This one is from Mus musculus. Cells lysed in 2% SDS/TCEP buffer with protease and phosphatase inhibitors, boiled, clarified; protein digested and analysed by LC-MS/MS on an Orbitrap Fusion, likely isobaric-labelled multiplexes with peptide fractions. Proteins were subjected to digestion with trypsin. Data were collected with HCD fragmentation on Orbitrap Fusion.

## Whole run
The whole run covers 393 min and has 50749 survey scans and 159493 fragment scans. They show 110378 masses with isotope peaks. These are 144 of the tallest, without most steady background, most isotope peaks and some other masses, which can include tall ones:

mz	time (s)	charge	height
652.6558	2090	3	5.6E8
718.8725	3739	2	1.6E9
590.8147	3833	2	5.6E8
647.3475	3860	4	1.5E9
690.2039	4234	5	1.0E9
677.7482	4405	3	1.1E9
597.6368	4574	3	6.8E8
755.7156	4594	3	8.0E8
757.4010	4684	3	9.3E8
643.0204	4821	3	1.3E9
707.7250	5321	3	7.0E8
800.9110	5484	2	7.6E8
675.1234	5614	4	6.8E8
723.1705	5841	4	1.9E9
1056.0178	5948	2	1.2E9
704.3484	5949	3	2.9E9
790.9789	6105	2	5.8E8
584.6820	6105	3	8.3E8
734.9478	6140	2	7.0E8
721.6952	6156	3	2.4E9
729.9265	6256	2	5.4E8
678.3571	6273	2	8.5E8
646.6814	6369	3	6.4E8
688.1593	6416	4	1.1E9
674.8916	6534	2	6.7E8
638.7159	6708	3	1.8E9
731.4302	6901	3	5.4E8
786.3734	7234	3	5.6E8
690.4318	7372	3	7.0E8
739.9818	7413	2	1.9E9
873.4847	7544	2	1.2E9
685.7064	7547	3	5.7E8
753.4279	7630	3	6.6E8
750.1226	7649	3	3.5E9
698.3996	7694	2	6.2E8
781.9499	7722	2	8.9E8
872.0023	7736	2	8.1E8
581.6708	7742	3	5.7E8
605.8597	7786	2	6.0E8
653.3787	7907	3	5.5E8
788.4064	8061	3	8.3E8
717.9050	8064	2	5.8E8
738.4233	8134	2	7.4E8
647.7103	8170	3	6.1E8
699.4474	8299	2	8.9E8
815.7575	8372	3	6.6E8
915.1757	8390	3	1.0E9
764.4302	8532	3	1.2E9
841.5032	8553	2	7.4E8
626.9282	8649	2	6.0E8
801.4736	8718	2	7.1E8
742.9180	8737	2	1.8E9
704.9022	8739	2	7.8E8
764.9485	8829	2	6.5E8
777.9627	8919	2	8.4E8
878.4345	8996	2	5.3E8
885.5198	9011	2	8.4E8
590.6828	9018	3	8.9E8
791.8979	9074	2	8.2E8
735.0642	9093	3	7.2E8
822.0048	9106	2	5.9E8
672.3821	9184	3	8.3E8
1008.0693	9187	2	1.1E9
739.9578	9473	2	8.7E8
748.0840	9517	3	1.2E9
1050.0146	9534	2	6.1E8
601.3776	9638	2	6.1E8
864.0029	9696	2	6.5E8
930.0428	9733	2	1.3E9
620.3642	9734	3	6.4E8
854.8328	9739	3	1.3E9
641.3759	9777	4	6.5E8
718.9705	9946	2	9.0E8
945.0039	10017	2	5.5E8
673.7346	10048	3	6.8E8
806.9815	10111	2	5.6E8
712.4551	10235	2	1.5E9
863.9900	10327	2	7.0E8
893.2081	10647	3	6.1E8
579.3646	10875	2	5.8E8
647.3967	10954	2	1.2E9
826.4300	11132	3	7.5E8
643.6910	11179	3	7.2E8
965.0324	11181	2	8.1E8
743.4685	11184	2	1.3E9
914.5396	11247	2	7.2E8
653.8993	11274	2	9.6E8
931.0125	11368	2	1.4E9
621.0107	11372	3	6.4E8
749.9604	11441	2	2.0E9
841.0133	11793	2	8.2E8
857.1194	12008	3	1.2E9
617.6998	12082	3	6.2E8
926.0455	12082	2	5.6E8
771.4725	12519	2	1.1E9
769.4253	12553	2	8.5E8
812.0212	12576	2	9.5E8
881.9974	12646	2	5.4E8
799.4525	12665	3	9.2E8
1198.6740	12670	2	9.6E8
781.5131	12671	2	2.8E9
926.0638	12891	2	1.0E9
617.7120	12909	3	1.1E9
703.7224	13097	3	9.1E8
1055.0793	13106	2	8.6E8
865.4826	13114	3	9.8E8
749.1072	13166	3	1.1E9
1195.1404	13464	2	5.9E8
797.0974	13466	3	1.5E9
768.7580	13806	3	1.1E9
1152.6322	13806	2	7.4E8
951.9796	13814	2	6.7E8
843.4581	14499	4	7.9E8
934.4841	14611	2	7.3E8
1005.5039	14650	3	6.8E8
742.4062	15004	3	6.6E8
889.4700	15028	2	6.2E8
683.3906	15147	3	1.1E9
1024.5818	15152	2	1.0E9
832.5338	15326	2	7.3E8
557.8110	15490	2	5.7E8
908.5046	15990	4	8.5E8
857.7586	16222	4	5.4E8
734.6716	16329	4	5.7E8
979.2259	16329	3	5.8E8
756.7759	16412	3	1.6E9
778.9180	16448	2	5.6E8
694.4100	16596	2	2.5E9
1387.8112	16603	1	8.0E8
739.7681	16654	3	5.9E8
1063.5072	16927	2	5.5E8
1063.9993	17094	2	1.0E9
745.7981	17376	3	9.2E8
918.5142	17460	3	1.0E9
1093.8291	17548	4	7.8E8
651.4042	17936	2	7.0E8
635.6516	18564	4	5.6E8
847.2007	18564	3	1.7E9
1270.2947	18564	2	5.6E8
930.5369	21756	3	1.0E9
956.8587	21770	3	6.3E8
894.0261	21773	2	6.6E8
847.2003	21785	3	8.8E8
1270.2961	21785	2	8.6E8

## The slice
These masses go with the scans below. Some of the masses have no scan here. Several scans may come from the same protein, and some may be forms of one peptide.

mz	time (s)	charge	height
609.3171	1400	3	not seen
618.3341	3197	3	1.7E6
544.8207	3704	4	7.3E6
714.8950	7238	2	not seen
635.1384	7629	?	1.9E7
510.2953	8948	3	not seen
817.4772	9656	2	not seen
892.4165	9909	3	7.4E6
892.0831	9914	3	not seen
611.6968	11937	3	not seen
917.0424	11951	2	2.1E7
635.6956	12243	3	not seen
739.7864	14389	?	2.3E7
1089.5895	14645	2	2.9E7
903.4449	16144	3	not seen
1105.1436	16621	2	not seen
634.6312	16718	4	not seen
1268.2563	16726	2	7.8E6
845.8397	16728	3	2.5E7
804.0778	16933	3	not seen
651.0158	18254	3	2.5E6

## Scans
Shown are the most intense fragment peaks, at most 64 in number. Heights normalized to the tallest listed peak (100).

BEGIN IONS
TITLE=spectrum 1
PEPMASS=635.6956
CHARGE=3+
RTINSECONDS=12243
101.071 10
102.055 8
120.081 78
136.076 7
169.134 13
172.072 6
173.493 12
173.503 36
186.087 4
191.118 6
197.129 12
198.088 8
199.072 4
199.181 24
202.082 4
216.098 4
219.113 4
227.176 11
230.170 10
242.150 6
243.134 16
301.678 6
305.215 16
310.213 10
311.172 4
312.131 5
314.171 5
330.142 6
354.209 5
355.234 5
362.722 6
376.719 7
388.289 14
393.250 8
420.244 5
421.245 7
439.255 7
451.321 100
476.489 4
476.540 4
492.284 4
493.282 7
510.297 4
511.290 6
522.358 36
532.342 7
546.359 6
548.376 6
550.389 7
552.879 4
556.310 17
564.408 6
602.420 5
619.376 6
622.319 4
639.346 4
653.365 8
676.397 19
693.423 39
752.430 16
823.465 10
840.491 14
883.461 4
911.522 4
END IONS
Matches:
- LLQSNPVLEAFGNAK(+304.21) [99%]
Interpreted peaks: 451.32 (y1 +K(+304.21)); 522.36 (y2 +A); 693.42 (y4 +GN); 840.49 (y5 +F); 911.52 (y6 +A); 227.18 (b2 +LL); 355.23 (b3 +Q); 556.31 (b5 +SN); 653.37 (b6 +P); 752.43 (b7 +V); 619.38 (y3-NH3); 676.40 (y4-NH3); 823.47 (y5-NH3); 199.18 (a2); 169.13 (internal PV-CO); 172.07 (internal GN); 186.09 (internal NA); 191.12 (internal AF-CO); 197.13 (internal PV); 198.09 (internal QS-H2O); 202.08 (internal SN); 216.10 (internal QS); 219.11 (internal AF); 242.15 (internal LQ); 243.13 (internal LE); 310.21 (internal PVL); 311.17 (internal NPV); 312.13 (internal QSN-H2O); 314.17 (internal LEA); 330.14 (internal QSN); 439.26 (internal PVLE); 510.30 (internal PVLEA); 101.07 (imm Q); 102.06 (imm E); 120.08 (imm F); 305.22 (tag ion)

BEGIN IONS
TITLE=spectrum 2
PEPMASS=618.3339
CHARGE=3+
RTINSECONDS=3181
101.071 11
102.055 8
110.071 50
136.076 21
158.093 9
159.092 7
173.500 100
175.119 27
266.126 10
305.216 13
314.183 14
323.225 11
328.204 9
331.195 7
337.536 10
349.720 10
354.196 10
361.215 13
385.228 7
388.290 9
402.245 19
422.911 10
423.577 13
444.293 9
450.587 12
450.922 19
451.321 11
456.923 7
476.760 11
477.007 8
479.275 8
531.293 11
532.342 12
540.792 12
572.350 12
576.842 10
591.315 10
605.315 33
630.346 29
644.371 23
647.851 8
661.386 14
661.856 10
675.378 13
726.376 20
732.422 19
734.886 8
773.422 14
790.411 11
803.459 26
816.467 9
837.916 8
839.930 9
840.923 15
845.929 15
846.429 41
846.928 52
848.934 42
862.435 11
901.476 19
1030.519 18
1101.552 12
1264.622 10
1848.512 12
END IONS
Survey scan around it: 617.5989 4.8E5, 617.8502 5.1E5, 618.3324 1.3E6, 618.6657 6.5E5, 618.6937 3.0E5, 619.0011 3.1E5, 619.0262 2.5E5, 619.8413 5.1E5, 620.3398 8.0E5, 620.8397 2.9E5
Matches:
- (+304.21)-RQYAEQELEQVR [99%]
Interpreted peaks: 175.12 (y1 +R); 402.25 (y3 +QV); 531.29 (y4 +E); 644.37 (y5 +L); 773.42 (y6 +E); 901.48 (y7 +Q); 1030.52 (y8 +E); 1101.55 (y9 +A); 1264.62 (y10 +Y); 476.76 (b5 2+); 540.79 (b6 2+ +Q); 605.32 (b7 2+ +E); 661.86 (b8 2+ +L); 726.38 (b9 2+ +E); 790.41 (b10 2+ +Q); 839.93 (b11 2+ +V); 158.09 (y1-NH3); 314.18 (y5-NH3 2+); 572.35 (b2-NH3); 101.07 (imm Q); 102.06 (imm E); 136.08 (imm Y); 305.22 (tag ion)

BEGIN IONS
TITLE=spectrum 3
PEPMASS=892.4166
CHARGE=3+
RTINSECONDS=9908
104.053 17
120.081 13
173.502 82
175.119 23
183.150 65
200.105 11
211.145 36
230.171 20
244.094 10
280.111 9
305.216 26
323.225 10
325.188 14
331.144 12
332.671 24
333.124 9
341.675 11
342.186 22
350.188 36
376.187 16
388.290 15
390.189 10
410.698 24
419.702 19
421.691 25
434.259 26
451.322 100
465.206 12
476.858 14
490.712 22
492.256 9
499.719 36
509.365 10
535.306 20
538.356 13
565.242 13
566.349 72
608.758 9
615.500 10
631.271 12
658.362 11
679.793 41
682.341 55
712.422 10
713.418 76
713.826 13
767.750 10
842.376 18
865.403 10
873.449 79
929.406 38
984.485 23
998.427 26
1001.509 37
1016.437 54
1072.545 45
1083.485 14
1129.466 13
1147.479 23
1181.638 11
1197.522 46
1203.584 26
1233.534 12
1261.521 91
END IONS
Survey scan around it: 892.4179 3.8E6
Matches:
- (+304.21)-ETM(+15.99)C(+57.02)SSMNPIMAQC(+57.02)FDK(+304.21) picked at isotope +1 [99%]
Interpreted peaks: 451.32 (y1 +K(+304.21)); 566.35 (y2 +D); 713.42 (y3 +F); 873.45 (y4 +C(+57.02)); 1001.51 (y5 +Q); 1072.55 (y6 +A); 1203.58 (y7 +M); 434.26 (b1 +(+304.21)-E); 535.31 (b2 +T); 682.34 (b3 +M(+15.99)); 842.38 (b4 +C(+57.02)); 929.41 (b5 +S); 1016.44 (b6 +S); 1147.48 (b7 +M); 1261.52 (b8 +N); 984.49 (y5-NH3); 492.26 (y5-H2O 2+); 865.40 (b5-CH4SO); 998.43 (b6-H2O); 1083.49 (b7-CH4SO); 1129.47 (b7-H2O); 1197.52 (b8-CH4SO); 1233.53 (a8); 183.15 (internal PI-CO); 200.11 (internal AQ); 211.15 (internal PI); 325.19 (internal NPI); 331.14 (internal MAQ); 333.12 (internal SMN); 342.19 (internal PIM); 104.05 (imm M); 120.08 (imm F); 305.22 (tag ion)

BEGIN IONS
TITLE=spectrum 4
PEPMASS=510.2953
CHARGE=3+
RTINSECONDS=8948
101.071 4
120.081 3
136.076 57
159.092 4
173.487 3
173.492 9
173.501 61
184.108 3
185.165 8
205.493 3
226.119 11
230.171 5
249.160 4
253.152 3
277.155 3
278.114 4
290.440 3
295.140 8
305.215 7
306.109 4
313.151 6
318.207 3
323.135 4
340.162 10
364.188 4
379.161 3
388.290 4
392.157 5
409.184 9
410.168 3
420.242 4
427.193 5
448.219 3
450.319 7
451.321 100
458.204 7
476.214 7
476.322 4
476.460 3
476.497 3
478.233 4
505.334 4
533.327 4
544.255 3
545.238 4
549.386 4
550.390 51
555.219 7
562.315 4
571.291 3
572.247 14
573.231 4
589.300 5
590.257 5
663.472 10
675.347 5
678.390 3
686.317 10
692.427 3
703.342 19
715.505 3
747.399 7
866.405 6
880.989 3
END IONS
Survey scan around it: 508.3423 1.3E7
Matches:
- NPQSYLYLVK(+304.21) [99%]
Interpreted peaks: 451.32 (y1 +K(+304.21)); 550.39 (y2 +V); 663.47 (y3 +L); 340.16 (b3 +NPQ); 427.19 (b4 +S); 590.26 (b5 +Y); 703.34 (b6 +L); 866.41 (b7 +Y); 323.14 (b3-NH3); 409.18 (b4-H2O); 410.17 (b4-NH3); 572.25 (b5-H2O); 573.23 (b5-NH3); 686.32 (b6-NH3); 184.11 (a2); 675.35 (a6); 226.12 (internal PQ); 249.16 (internal YL-CO); 277.16 (internal YL); 295.14 (internal PQS-H2O); 313.15 (internal PQS); 364.19 (internal SYL); 379.16 (internal QSY); 476.21 (internal PQSY); 589.30 (internal PQSYL); 101.07 (imm Q); 136.08 (imm Y); 305.22 (tag ion)

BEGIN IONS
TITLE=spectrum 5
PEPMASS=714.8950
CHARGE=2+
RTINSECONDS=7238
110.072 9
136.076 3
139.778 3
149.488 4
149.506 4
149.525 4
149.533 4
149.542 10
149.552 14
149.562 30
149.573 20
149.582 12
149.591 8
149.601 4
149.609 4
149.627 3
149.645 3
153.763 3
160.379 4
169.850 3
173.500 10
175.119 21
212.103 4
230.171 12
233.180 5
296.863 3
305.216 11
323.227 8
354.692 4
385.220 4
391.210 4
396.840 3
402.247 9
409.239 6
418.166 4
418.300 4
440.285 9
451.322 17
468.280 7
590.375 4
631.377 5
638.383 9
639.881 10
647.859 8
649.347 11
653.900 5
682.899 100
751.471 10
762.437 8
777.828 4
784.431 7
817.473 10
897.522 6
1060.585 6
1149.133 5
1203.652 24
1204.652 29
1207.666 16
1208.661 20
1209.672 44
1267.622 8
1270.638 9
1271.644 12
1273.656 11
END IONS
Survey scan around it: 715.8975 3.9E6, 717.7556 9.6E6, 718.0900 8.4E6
Matches:
- (+304.21)-YLGLM(+15.99)ENLR [90%]
Interpreted peaks: 175.12 (y1 +R); 402.25 (y3 +NL); 468.28 (b1 +(+304.21)-Y); 638.38 (b3 +LG); 751.47 (b4 +L); 385.22 (y3-NH3); 784.43 (y7-CH4SO); 897.52 (y8-CH4SO); 440.29 (a1); 682.90 (precursor-CH4SO 2+); 136.08 (imm Y); 305.22 (tag ion)

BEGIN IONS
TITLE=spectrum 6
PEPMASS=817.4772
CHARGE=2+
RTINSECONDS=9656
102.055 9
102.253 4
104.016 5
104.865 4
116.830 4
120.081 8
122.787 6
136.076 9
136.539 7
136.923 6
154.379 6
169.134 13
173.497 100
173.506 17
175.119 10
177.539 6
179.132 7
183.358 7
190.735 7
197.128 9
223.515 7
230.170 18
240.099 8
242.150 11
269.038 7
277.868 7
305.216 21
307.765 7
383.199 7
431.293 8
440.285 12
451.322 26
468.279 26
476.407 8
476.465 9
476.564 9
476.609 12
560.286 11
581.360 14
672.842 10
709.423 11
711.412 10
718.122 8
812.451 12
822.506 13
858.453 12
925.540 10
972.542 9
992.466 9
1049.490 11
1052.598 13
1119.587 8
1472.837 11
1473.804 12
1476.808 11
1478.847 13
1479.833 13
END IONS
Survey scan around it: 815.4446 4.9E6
Matches:
- (+304.21)-YIQLTEMK(+304.21) [99%]
Interpreted peaks: 451.32 (y1 +K(+304.21)); 711.41 (y3 +EM); 812.45 (y4 +T); 925.54 (y5 +L); 468.28 (b1 +(+304.21)-Y); 581.36 (b2 +I); 709.42 (b3 +Q); 822.51 (b4 +L); 1052.60 (b6 +TE); 440.29 (a1); 102.06 (imm E); 136.08 (imm Y); 305.22 (tag ion)

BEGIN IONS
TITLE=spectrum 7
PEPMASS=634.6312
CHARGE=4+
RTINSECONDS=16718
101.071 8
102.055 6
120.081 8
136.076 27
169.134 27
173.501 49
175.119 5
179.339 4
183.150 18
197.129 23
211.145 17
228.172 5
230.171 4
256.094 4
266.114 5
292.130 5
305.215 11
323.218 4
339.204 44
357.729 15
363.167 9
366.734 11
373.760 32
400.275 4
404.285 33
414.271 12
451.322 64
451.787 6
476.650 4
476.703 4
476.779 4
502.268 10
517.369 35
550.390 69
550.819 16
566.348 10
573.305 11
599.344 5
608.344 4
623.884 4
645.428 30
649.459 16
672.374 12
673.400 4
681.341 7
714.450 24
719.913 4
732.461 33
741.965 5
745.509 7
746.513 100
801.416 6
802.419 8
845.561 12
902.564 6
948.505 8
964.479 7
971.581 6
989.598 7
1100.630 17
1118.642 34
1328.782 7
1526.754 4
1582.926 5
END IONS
Matches:
- (+304.21)-VLQSLGSEPIQYAVPVVK(+304.21) [99%]
Interpreted peaks: 451.32 (y1 +K(+304.21)); 550.39 (y2 +V); 649.46 (y3 +V); 746.51 (y4 +P); 373.76 (y4 2+); 404.29 (b1 +(+304.21)-V); 517.37 (b2 +L); 645.43 (b3 +Q); 732.46 (b4 +S); 902.56 (b6 +LG); 989.60 (b7 +S); 1118.64 (b8 +E); 1328.78 (b10 +PI); 714.45 (b4-H2O); 971.58 (b7-H2O); 1100.63 (b8-H2O); 169.13 (internal VP-CO); 183.15 (internal PI-CO); 197.13 (internal VP); 211.15 (internal PI); 292.13 (internal QY); 339.20 (internal PIQ); 363.17 (internal QYA); 502.27 (internal PIQY); 573.31 (internal PIQYA); 672.37 (internal PIQYAV); 101.07 (imm Q); 102.06 (imm E); 136.08 (imm Y); 305.22 (tag ion)

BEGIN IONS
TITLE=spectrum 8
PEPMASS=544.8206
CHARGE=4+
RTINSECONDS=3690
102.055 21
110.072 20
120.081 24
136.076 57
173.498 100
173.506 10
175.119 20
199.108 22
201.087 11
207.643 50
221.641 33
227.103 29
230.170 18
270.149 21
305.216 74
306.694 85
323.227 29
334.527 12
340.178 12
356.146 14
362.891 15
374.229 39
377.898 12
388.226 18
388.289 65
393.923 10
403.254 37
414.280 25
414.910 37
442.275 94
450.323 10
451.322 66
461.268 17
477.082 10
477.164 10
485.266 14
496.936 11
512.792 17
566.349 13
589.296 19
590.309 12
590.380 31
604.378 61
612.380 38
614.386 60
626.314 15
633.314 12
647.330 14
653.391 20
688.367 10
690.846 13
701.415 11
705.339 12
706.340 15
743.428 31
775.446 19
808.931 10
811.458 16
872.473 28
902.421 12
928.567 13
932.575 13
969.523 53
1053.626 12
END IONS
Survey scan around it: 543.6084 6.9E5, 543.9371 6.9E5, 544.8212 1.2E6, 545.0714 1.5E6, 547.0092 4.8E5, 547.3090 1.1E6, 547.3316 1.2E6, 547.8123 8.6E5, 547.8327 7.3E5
Matches:
- (+304.21)-HLGYK(+304.21)PEEYK(+304.21) [99%]
Interpreted peaks: 451.32 (y1 +K(+304.21)); 614.39 (y2 +Y); 743.43 (y3 +E); 872.47 (y4 +E); 969.52 (y5 +P); 485.27 (y5 2+); 701.42 (y6 2+ +K(+304.21)); 811.46 (y8 2+ +GY); 442.28 (b1 +(+304.21)-H); 221.64 (b1 2+); 612.38 (b3 +LG); 306.69 (b3 2+); 775.45 (b4 +Y); 388.23 (b4 2+); 604.38 (b5 2+ +K(+304.21)); 403.25 (b5 3+); 414.28 (a1); 199.11 (internal PE-CO); 227.10 (internal PE); 356.15 (internal PEE); 653.39 (internal GYK(+304.21)); 102.06 (imm E); 110.07 (imm H); 136.08 (imm Y); 305.22 (tag ion)

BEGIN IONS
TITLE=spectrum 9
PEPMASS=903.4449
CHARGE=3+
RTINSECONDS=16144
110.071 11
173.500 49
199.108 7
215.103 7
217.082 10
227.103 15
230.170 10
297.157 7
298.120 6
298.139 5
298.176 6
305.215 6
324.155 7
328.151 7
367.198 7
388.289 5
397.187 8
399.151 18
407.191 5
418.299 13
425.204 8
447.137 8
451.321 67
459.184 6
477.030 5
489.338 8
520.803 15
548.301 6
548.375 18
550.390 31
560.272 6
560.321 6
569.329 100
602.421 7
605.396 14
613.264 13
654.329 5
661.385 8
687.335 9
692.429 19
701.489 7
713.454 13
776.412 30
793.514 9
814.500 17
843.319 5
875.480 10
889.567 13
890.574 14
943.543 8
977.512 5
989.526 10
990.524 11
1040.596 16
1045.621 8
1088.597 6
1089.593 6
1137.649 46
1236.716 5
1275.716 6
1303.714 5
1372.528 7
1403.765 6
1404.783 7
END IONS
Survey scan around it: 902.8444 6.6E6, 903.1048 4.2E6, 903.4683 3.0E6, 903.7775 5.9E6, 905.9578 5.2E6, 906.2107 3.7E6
Matches:
- (+304.21)-DGGIEVDESDEFIREDM(+15.99)K(+304.21) [60%]
Interpreted peaks: 451.32 (y1 +K(+304.21)); 776.41 (b5); 875.48 (b6 +V); 990.52 (b7 +D); 305.22 (tag ion)
Probably co-isolated: (+304.21)-GEGLDVNVTLPEGDISISGPK(+304.21) [z=3] - 548.30 (b3); 548.38 (y2); 605.40 (y3); 661.39 (b4); 692.43 (y4); 989.53 (b7); 1088.60 (b8); 1403.77 (y11)

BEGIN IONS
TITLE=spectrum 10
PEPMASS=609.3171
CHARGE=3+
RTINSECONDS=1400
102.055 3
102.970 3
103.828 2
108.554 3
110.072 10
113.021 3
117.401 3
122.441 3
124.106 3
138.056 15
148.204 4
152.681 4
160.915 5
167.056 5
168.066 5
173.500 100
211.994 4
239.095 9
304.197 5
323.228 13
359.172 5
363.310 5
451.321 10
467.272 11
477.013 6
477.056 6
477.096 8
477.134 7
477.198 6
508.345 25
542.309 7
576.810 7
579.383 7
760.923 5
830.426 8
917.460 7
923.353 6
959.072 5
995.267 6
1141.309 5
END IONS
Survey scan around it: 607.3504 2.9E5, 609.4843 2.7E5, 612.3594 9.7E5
Matches:
- RDQAVM(+15.99)ISGESGAGK(+304.21) [85%]
Interpreted peaks: 451.32 (y1 +K(+304.21)); 508.35 (y2 +G); 579.38 (y3 +A); 359.17 (b6 2+); 830.43 (b7 +I); 917.46 (b8 +S); 102.06 (imm E)

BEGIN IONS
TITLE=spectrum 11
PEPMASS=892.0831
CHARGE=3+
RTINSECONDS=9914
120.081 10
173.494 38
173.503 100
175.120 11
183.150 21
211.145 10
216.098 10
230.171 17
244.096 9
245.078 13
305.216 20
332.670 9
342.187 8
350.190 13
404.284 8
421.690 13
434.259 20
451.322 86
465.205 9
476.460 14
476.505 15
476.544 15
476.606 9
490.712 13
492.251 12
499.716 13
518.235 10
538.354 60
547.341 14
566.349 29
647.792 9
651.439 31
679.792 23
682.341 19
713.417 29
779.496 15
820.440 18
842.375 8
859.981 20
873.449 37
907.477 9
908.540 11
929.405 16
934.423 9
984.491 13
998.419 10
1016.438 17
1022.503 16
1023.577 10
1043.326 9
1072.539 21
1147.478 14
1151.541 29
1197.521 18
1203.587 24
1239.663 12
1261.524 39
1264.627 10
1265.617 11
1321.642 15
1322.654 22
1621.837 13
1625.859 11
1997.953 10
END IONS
Matches:
- (+304.21)-ETM(+15.99)C(+57.02)SSMNPIMAQC(+57.02)FDK(+304.21) [99%]
Interpreted peaks: 451.32 (y1 +K(+304.21)); 566.35 (y2 +D); 713.42 (y3 +F); 873.45 (y4 +C(+57.02)); 1072.54 (y6 +AQ); 1203.59 (y7 +M); 434.26 (b1 +(+304.21)-E); 682.34 (b3 +TM(+15.99)); 842.38 (b4 +C(+57.02)); 929.41 (b5 +S); 1016.44 (b6 +S); 1147.48 (b7 +M); 1261.52 (b8 +N); 984.49 (y5-NH3); 492.25 (y5-H2O 2+); 998.42 (b6-H2O); 1197.52 (b8-CH4SO); 342.19 (internal PIM); 120.08 (imm F); 305.22 (tag ion)
Probably co-isolated: (+304.21)-ELSGESDELGISQDEQLSK(+304.21) [z=3] - 538.35 (y2); 547.34 (b2); 651.44 (y3); 779.50 (y4); 820.44 (b5); 907.48 (b6); 908.54 (y5); 1022.50 (b7); 1151.54 (b8); 1264.63 (b9); 1321.64 (b10)

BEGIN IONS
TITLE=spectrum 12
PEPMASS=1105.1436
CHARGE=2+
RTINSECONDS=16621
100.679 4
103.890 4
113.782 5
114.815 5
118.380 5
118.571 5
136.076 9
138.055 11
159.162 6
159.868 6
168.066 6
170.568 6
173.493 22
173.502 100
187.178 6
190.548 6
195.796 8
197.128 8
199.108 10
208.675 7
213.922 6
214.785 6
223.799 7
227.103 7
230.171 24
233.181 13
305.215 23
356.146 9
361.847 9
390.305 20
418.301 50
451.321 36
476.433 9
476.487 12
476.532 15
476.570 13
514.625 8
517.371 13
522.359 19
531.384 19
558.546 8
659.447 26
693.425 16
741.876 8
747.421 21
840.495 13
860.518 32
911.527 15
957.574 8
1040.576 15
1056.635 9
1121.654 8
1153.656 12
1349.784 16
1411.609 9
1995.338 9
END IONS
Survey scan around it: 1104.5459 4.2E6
Against scan 1, the neutral mass is about 304.21 Da heavier. Recurring here: that scan's y1, y2, y4, y5 and y6. Shifted by that mass: scan 1's b2 to 531.38, b3 to 659.45, b5 to 860.52, b6 to 957.57, b7 to 1056.64.
Matches:
- (+304.21)-LLQSNPVLEAFGNAK(+304.21) [99%]
Interpreted peaks: 451.32 (y1 +K(+304.21)); 522.36 (y2 +A); 693.43 (y4 +GN); 840.50 (y5 +F); 911.53 (y6 +A); 1040.58 (y7 +E); 1153.66 (y8 +L); 1349.78 (y10 +PV); 418.30 (b1 +(+304.21)-L); 531.38 (b2 +L); 659.45 (b3 +Q); 860.52 (b5 +SN); 957.57 (b6 +P); 1056.64 (b7 +V); 390.31 (a1); 305.22 (tag ion)

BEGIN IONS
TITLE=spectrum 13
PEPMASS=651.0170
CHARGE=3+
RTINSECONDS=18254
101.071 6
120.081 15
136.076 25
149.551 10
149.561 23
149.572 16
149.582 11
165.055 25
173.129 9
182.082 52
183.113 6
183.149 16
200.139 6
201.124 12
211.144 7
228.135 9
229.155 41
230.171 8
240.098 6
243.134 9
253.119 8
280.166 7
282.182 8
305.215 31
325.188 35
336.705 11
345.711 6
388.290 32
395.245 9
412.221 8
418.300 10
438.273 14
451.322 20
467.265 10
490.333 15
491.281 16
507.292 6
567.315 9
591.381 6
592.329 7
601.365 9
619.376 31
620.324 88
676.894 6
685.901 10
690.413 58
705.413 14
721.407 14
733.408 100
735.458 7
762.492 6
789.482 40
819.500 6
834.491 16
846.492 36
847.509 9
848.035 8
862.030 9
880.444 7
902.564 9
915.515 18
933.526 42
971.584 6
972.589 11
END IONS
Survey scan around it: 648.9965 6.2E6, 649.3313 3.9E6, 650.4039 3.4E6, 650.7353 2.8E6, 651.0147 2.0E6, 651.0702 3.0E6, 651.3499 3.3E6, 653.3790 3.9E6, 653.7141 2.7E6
Matches:
- (+304.21)-GEELLSPLNLEQAAY [99%]
Interpreted peaks: 182.08 (y1 +Y); 253.12 (y2 +A); 491.28 (b2 +(+304.21)-GE); 620.32 (b3 +E); 733.41 (b4 +L); 846.49 (b5 +L); 933.53 (b6 +S); 915.52 (b6-H2O); 592.33 (a3); 705.41 (a4); 325.19 (internal PLN); 412.22 (internal SPLN); 438.27 (internal PLNL); 567.32 (internal PLNLE); 101.07 (imm Q); 136.08 (imm Y); 305.22 (tag ion)

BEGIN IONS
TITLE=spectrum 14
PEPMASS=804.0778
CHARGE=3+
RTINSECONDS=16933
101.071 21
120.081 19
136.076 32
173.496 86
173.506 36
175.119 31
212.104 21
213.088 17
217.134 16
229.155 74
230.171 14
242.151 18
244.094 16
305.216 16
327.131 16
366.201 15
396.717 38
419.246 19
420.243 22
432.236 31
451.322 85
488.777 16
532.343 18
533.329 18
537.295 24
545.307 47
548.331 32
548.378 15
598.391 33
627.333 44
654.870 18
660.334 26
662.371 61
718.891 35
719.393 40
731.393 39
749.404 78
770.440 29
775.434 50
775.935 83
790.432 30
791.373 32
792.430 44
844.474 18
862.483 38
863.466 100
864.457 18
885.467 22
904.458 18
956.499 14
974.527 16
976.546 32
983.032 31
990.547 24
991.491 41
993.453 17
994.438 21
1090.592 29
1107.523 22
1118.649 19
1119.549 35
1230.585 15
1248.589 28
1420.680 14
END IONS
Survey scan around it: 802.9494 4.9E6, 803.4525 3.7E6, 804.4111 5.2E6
Matches:
- (+304.21)-DLESLQTAEQSLMDLQER [99%]
Interpreted peaks: 175.12 (y1 +R); 545.31 (y4 +LQE); 660.33 (y5 +D); 791.37 (y6 +M); 904.46 (y7 +L); 991.49 (y8 +S); 1119.55 (y9 +Q); 1248.59 (y10 +E); 1420.68 (y12 +TA); 420.24 (b1 +(+304.21)-D); 533.33 (b2 +L); 662.37 (b3 +E); 749.40 (b4 +S); 862.48 (b5 +L); 990.55 (b6 +Q); 1230.59 (y10-H2O); 731.39 (b4-H2O); 844.47 (b5-H2O); 101.07 (imm Q); 305.22 (tag ion)
Probably co-isolated: (+304.21)-LNMEAINYMAADGDFK(+304.21) [z=3] - 451.32 (y1); 532.34 (b2); 598.39 (y2); 770.44 (y4); 792.43 (b4); 863.47 (b5); 885.47 (y5); 956.50 (y6); 976.55 (b6); 1090.59 (b7)

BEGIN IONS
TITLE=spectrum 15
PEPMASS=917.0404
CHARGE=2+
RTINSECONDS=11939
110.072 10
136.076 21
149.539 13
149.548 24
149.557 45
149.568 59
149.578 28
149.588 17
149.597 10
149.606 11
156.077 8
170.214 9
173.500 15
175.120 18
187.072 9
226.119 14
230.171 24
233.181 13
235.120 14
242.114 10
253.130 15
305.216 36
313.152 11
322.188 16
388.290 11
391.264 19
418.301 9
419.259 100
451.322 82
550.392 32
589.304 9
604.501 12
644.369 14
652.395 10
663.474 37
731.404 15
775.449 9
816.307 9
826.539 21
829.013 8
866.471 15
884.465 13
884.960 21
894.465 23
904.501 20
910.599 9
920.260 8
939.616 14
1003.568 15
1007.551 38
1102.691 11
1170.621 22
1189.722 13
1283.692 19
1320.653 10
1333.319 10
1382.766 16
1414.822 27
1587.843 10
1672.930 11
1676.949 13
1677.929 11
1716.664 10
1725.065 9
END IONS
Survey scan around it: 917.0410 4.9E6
Compared with scan 4, the neutral mass is about 304.20 Da heavier. Recurring here: that scan's y1, y2 and y3. Shifted by that mass: that scan's b3 to 644.37, b4 to 731.40, b5 to 894.47, b6 to 1007.55, b7 to 1170.62.
Matches:
- (+304.21)-NPQSYLYLVK(+304.21) [99%]
Interpreted peaks: 451.32 (y1 +K(+304.21)); 550.39 (y2 +V); 663.47 (y3 +L); 826.54 (y4 +Y); 939.62 (y5 +L); 1102.69 (y6 +Y); 1189.72 (y7 +S); 1414.82 (y9 +PQ); 419.26 (b1 +(+304.21)-N); 644.37 (b3 +PQ); 731.40 (b4 +S); 894.47 (b5 +Y); 1007.55 (b6 +L); 1170.62 (b7 +Y); 1283.69 (b8 +L); 1382.77 (b9 +V); 391.26 (a1); 866.47 (a5); 226.12 (internal PQ); 313.15 (internal PQS); 589.30 (internal PQSYL); 136.08 (imm Y); 305.22 (tag ion)

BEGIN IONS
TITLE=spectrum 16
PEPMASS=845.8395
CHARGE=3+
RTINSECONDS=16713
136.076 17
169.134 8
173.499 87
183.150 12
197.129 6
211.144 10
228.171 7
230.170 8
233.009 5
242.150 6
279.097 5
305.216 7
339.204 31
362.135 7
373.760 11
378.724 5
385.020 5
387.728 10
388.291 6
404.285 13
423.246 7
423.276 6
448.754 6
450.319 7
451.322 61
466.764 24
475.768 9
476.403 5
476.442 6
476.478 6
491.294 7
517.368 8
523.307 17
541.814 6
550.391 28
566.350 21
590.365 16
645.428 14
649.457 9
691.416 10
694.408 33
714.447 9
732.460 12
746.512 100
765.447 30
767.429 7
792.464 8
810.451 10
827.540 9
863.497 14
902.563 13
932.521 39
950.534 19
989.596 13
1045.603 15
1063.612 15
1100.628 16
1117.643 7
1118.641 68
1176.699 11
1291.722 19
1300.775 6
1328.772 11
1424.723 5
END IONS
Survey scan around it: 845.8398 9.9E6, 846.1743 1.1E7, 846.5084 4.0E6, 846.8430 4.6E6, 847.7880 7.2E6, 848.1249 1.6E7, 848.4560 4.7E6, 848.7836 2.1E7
Same neutral mass as scan 7, at another charge and at about the same time. The peaks in common include scan 7's b7, b8, b10, y1, y2, y3, y4 and y4 2+.
Matches:
- (+304.21)-VLQSLGSEPIQYAVPVVK(+304.21) [99%]
Interpreted peaks: 451.32 (y1 +K(+304.21)); 550.39 (y2 +V); 649.46 (y3 +V); 746.51 (y4 +P); 373.76 (y4 2+); 404.29 (b1 +(+304.21)-V); 517.37 (b2 +L); 645.43 (b3 +Q); 732.46 (b4 +S); 902.56 (b6 +LG); 989.60 (b7 +S); 1118.64 (b8 +E); 1328.77 (b10 +PI); 765.45 (y11-NH3 2+); 714.45 (b4-H2O); 827.54 (b5-H2O); 1100.63 (b8-H2O); 169.13 (internal VP-CO); 183.15 (internal PI-CO); 197.13 (internal VP); 211.14 (internal PI); 242.15 (internal LQ); 339.20 (internal PIQ); 136.08 (imm Y); 305.22 (tag ion)

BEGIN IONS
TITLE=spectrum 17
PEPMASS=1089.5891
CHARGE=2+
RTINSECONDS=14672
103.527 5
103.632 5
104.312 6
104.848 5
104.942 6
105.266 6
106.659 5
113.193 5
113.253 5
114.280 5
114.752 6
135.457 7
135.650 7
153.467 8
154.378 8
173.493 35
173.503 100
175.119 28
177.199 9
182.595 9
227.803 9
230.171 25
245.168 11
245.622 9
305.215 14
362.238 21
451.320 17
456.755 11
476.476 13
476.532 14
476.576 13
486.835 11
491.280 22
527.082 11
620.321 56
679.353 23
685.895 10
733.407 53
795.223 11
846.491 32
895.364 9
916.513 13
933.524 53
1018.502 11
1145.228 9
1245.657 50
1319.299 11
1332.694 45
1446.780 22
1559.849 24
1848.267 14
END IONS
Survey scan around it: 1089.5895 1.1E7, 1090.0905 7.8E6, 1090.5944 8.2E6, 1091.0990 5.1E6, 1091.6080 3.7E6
Relative to scan 13, this peptide measures about 227.13 Da heavier. Recurring here: that scan's b2, b3, b4, b5 and b6.
Matches:
- (+304.21)-GEELLSPLNLEQAAYAR [99%]
Interpreted peaks: 175.12 (y1 +R); 679.35 (y6); 1245.66 (y11); 1332.69 (y12 +S); 362.24 (b1 +(+304.21)-G); 491.28 (b2 +E); 620.32 (b3 +E); 733.41 (b4 +L); 846.49 (b5 +L); 933.52 (b6 +S); 1018.50 (y9-NH3); 305.22 (tag ion)

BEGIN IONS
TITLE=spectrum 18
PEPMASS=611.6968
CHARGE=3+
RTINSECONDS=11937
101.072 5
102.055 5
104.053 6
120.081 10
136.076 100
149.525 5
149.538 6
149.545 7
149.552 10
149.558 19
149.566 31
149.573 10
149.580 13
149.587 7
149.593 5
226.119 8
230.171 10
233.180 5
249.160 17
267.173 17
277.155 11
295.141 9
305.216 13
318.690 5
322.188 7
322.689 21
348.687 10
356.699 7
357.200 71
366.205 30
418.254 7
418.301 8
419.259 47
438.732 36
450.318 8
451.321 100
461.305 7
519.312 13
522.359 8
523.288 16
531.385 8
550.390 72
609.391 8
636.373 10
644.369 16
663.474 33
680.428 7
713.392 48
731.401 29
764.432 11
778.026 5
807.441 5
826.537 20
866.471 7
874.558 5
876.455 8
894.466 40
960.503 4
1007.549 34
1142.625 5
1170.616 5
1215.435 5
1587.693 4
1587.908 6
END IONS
Same neutral mass as scan 15, in a different charge state and at about the same time. Shared peaks include that scan's b4, b5, b6, b7, y1, y2, y3 and y4.
Matches:
- (+304.21)-NPQSYLYLVK(+304.21) [99%]
Interpreted peaks: 451.32 (y1 +K(+304.21)); 550.39 (y2 +V); 663.47 (y3 +L); 826.54 (y4 +Y); 419.26 (b1 +(+304.21)-N); 644.37 (b3 +PQ); 731.40 (b4 +S); 894.47 (b5 +Y); 1007.55 (b6 +L); 1170.62 (b7 +Y); 713.39 (b4-H2O); 876.46 (b5-H2O); 866.47 (a5); 1142.63 (a7); 226.12 (internal PQ); 249.16 (internal YL-CO); 277.16 (internal YL); 101.07 (imm Q); 136.08 (imm Y); 305.22 (tag ion)

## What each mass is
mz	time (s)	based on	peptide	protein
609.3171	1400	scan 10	RDQAVM(+15.99)ISGESGAGK(+304.21)	Myo1c
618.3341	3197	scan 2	(+304.21)-RQYAEQELEQVR	Stim2
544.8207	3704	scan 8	(+304.21)-HLGYK(+304.21)PEEYK(+304.21)	Myo1c
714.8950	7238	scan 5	(+304.21)-YLGLM(+15.99)ENLR	Myo1c
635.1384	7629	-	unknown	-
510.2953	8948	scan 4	NPQSYLYLVK(+304.21)	Myo1c
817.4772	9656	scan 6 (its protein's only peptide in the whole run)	(+304.21)-YIQLTEMK(+304.21)	Ttc9 (rests on one peptide)
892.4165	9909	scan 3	(+304.21)-ETM(+15.99)C(+57.02)SSMNPIMAQC(+57.02)FDK(+304.21) picked at isotope +1	Myo1c
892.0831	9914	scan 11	(+304.21)-ETM(+15.99)C(+57.02)SSMNPIMAQC(+57.02)FDK(+304.21)	Myo1c
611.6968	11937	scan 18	(+304.21)-NPQSYLYLVK(+304.21)	Myo1c
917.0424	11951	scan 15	(+304.21)-NPQSYLYLVK(+304.21)	Myo1c
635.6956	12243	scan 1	LLQSNPVLEAFGNAK(+304.21)	Myo1c (or a close relative)
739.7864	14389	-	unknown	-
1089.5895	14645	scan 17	(+304.21)-GEELLSPLNLEQAAYAR	Myo1c
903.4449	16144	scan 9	(+304.21)-DGGIEVDESDEFIREDM(+15.99)K(+304.21) (uncertain)	Stim2, if the peptide is right
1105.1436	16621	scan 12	(+304.21)-LLQSNPVLEAFGNAK(+304.21)	Myo1c (or a close relative)
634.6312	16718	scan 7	(+304.21)-VLQSLGSEPIQYAVPVVK(+304.21)	Myo1c
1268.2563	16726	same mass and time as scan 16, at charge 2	(+304.21)-VLQSLGSEPIQYAVPVVK(+304.21)	Myo1c
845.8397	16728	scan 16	(+304.21)-VLQSLGSEPIQYAVPVVK(+304.21)	Myo1c
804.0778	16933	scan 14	(+304.21)-DLESLQTAEQSLMDLQER	Stim2
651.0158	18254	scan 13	(+304.21)-GEELLSPLNLEQAAY	Myo1c

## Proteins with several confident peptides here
- Scans 1, 3, 4, 5, 7, 8, 10, 11, 12, 13, 15, 16, 17 and 18: 9 peptides of Unconventional myosin-Ic (Myo1c, Q9WTI7). These scans cover residues 132-146, 174-188, 260-269, 362-378, 572-588, 648-656, 700-709 and 910-927 of its 1063 residues. 1 of the peptides could also come from a close relative.
- Scans 2 and 14: 2 peptides of Stromal interaction molecule 2 (Stim2, P83093). These scans cover residues 251-268 and 318-329 of its 746 residues. Scan 9 may belong here too.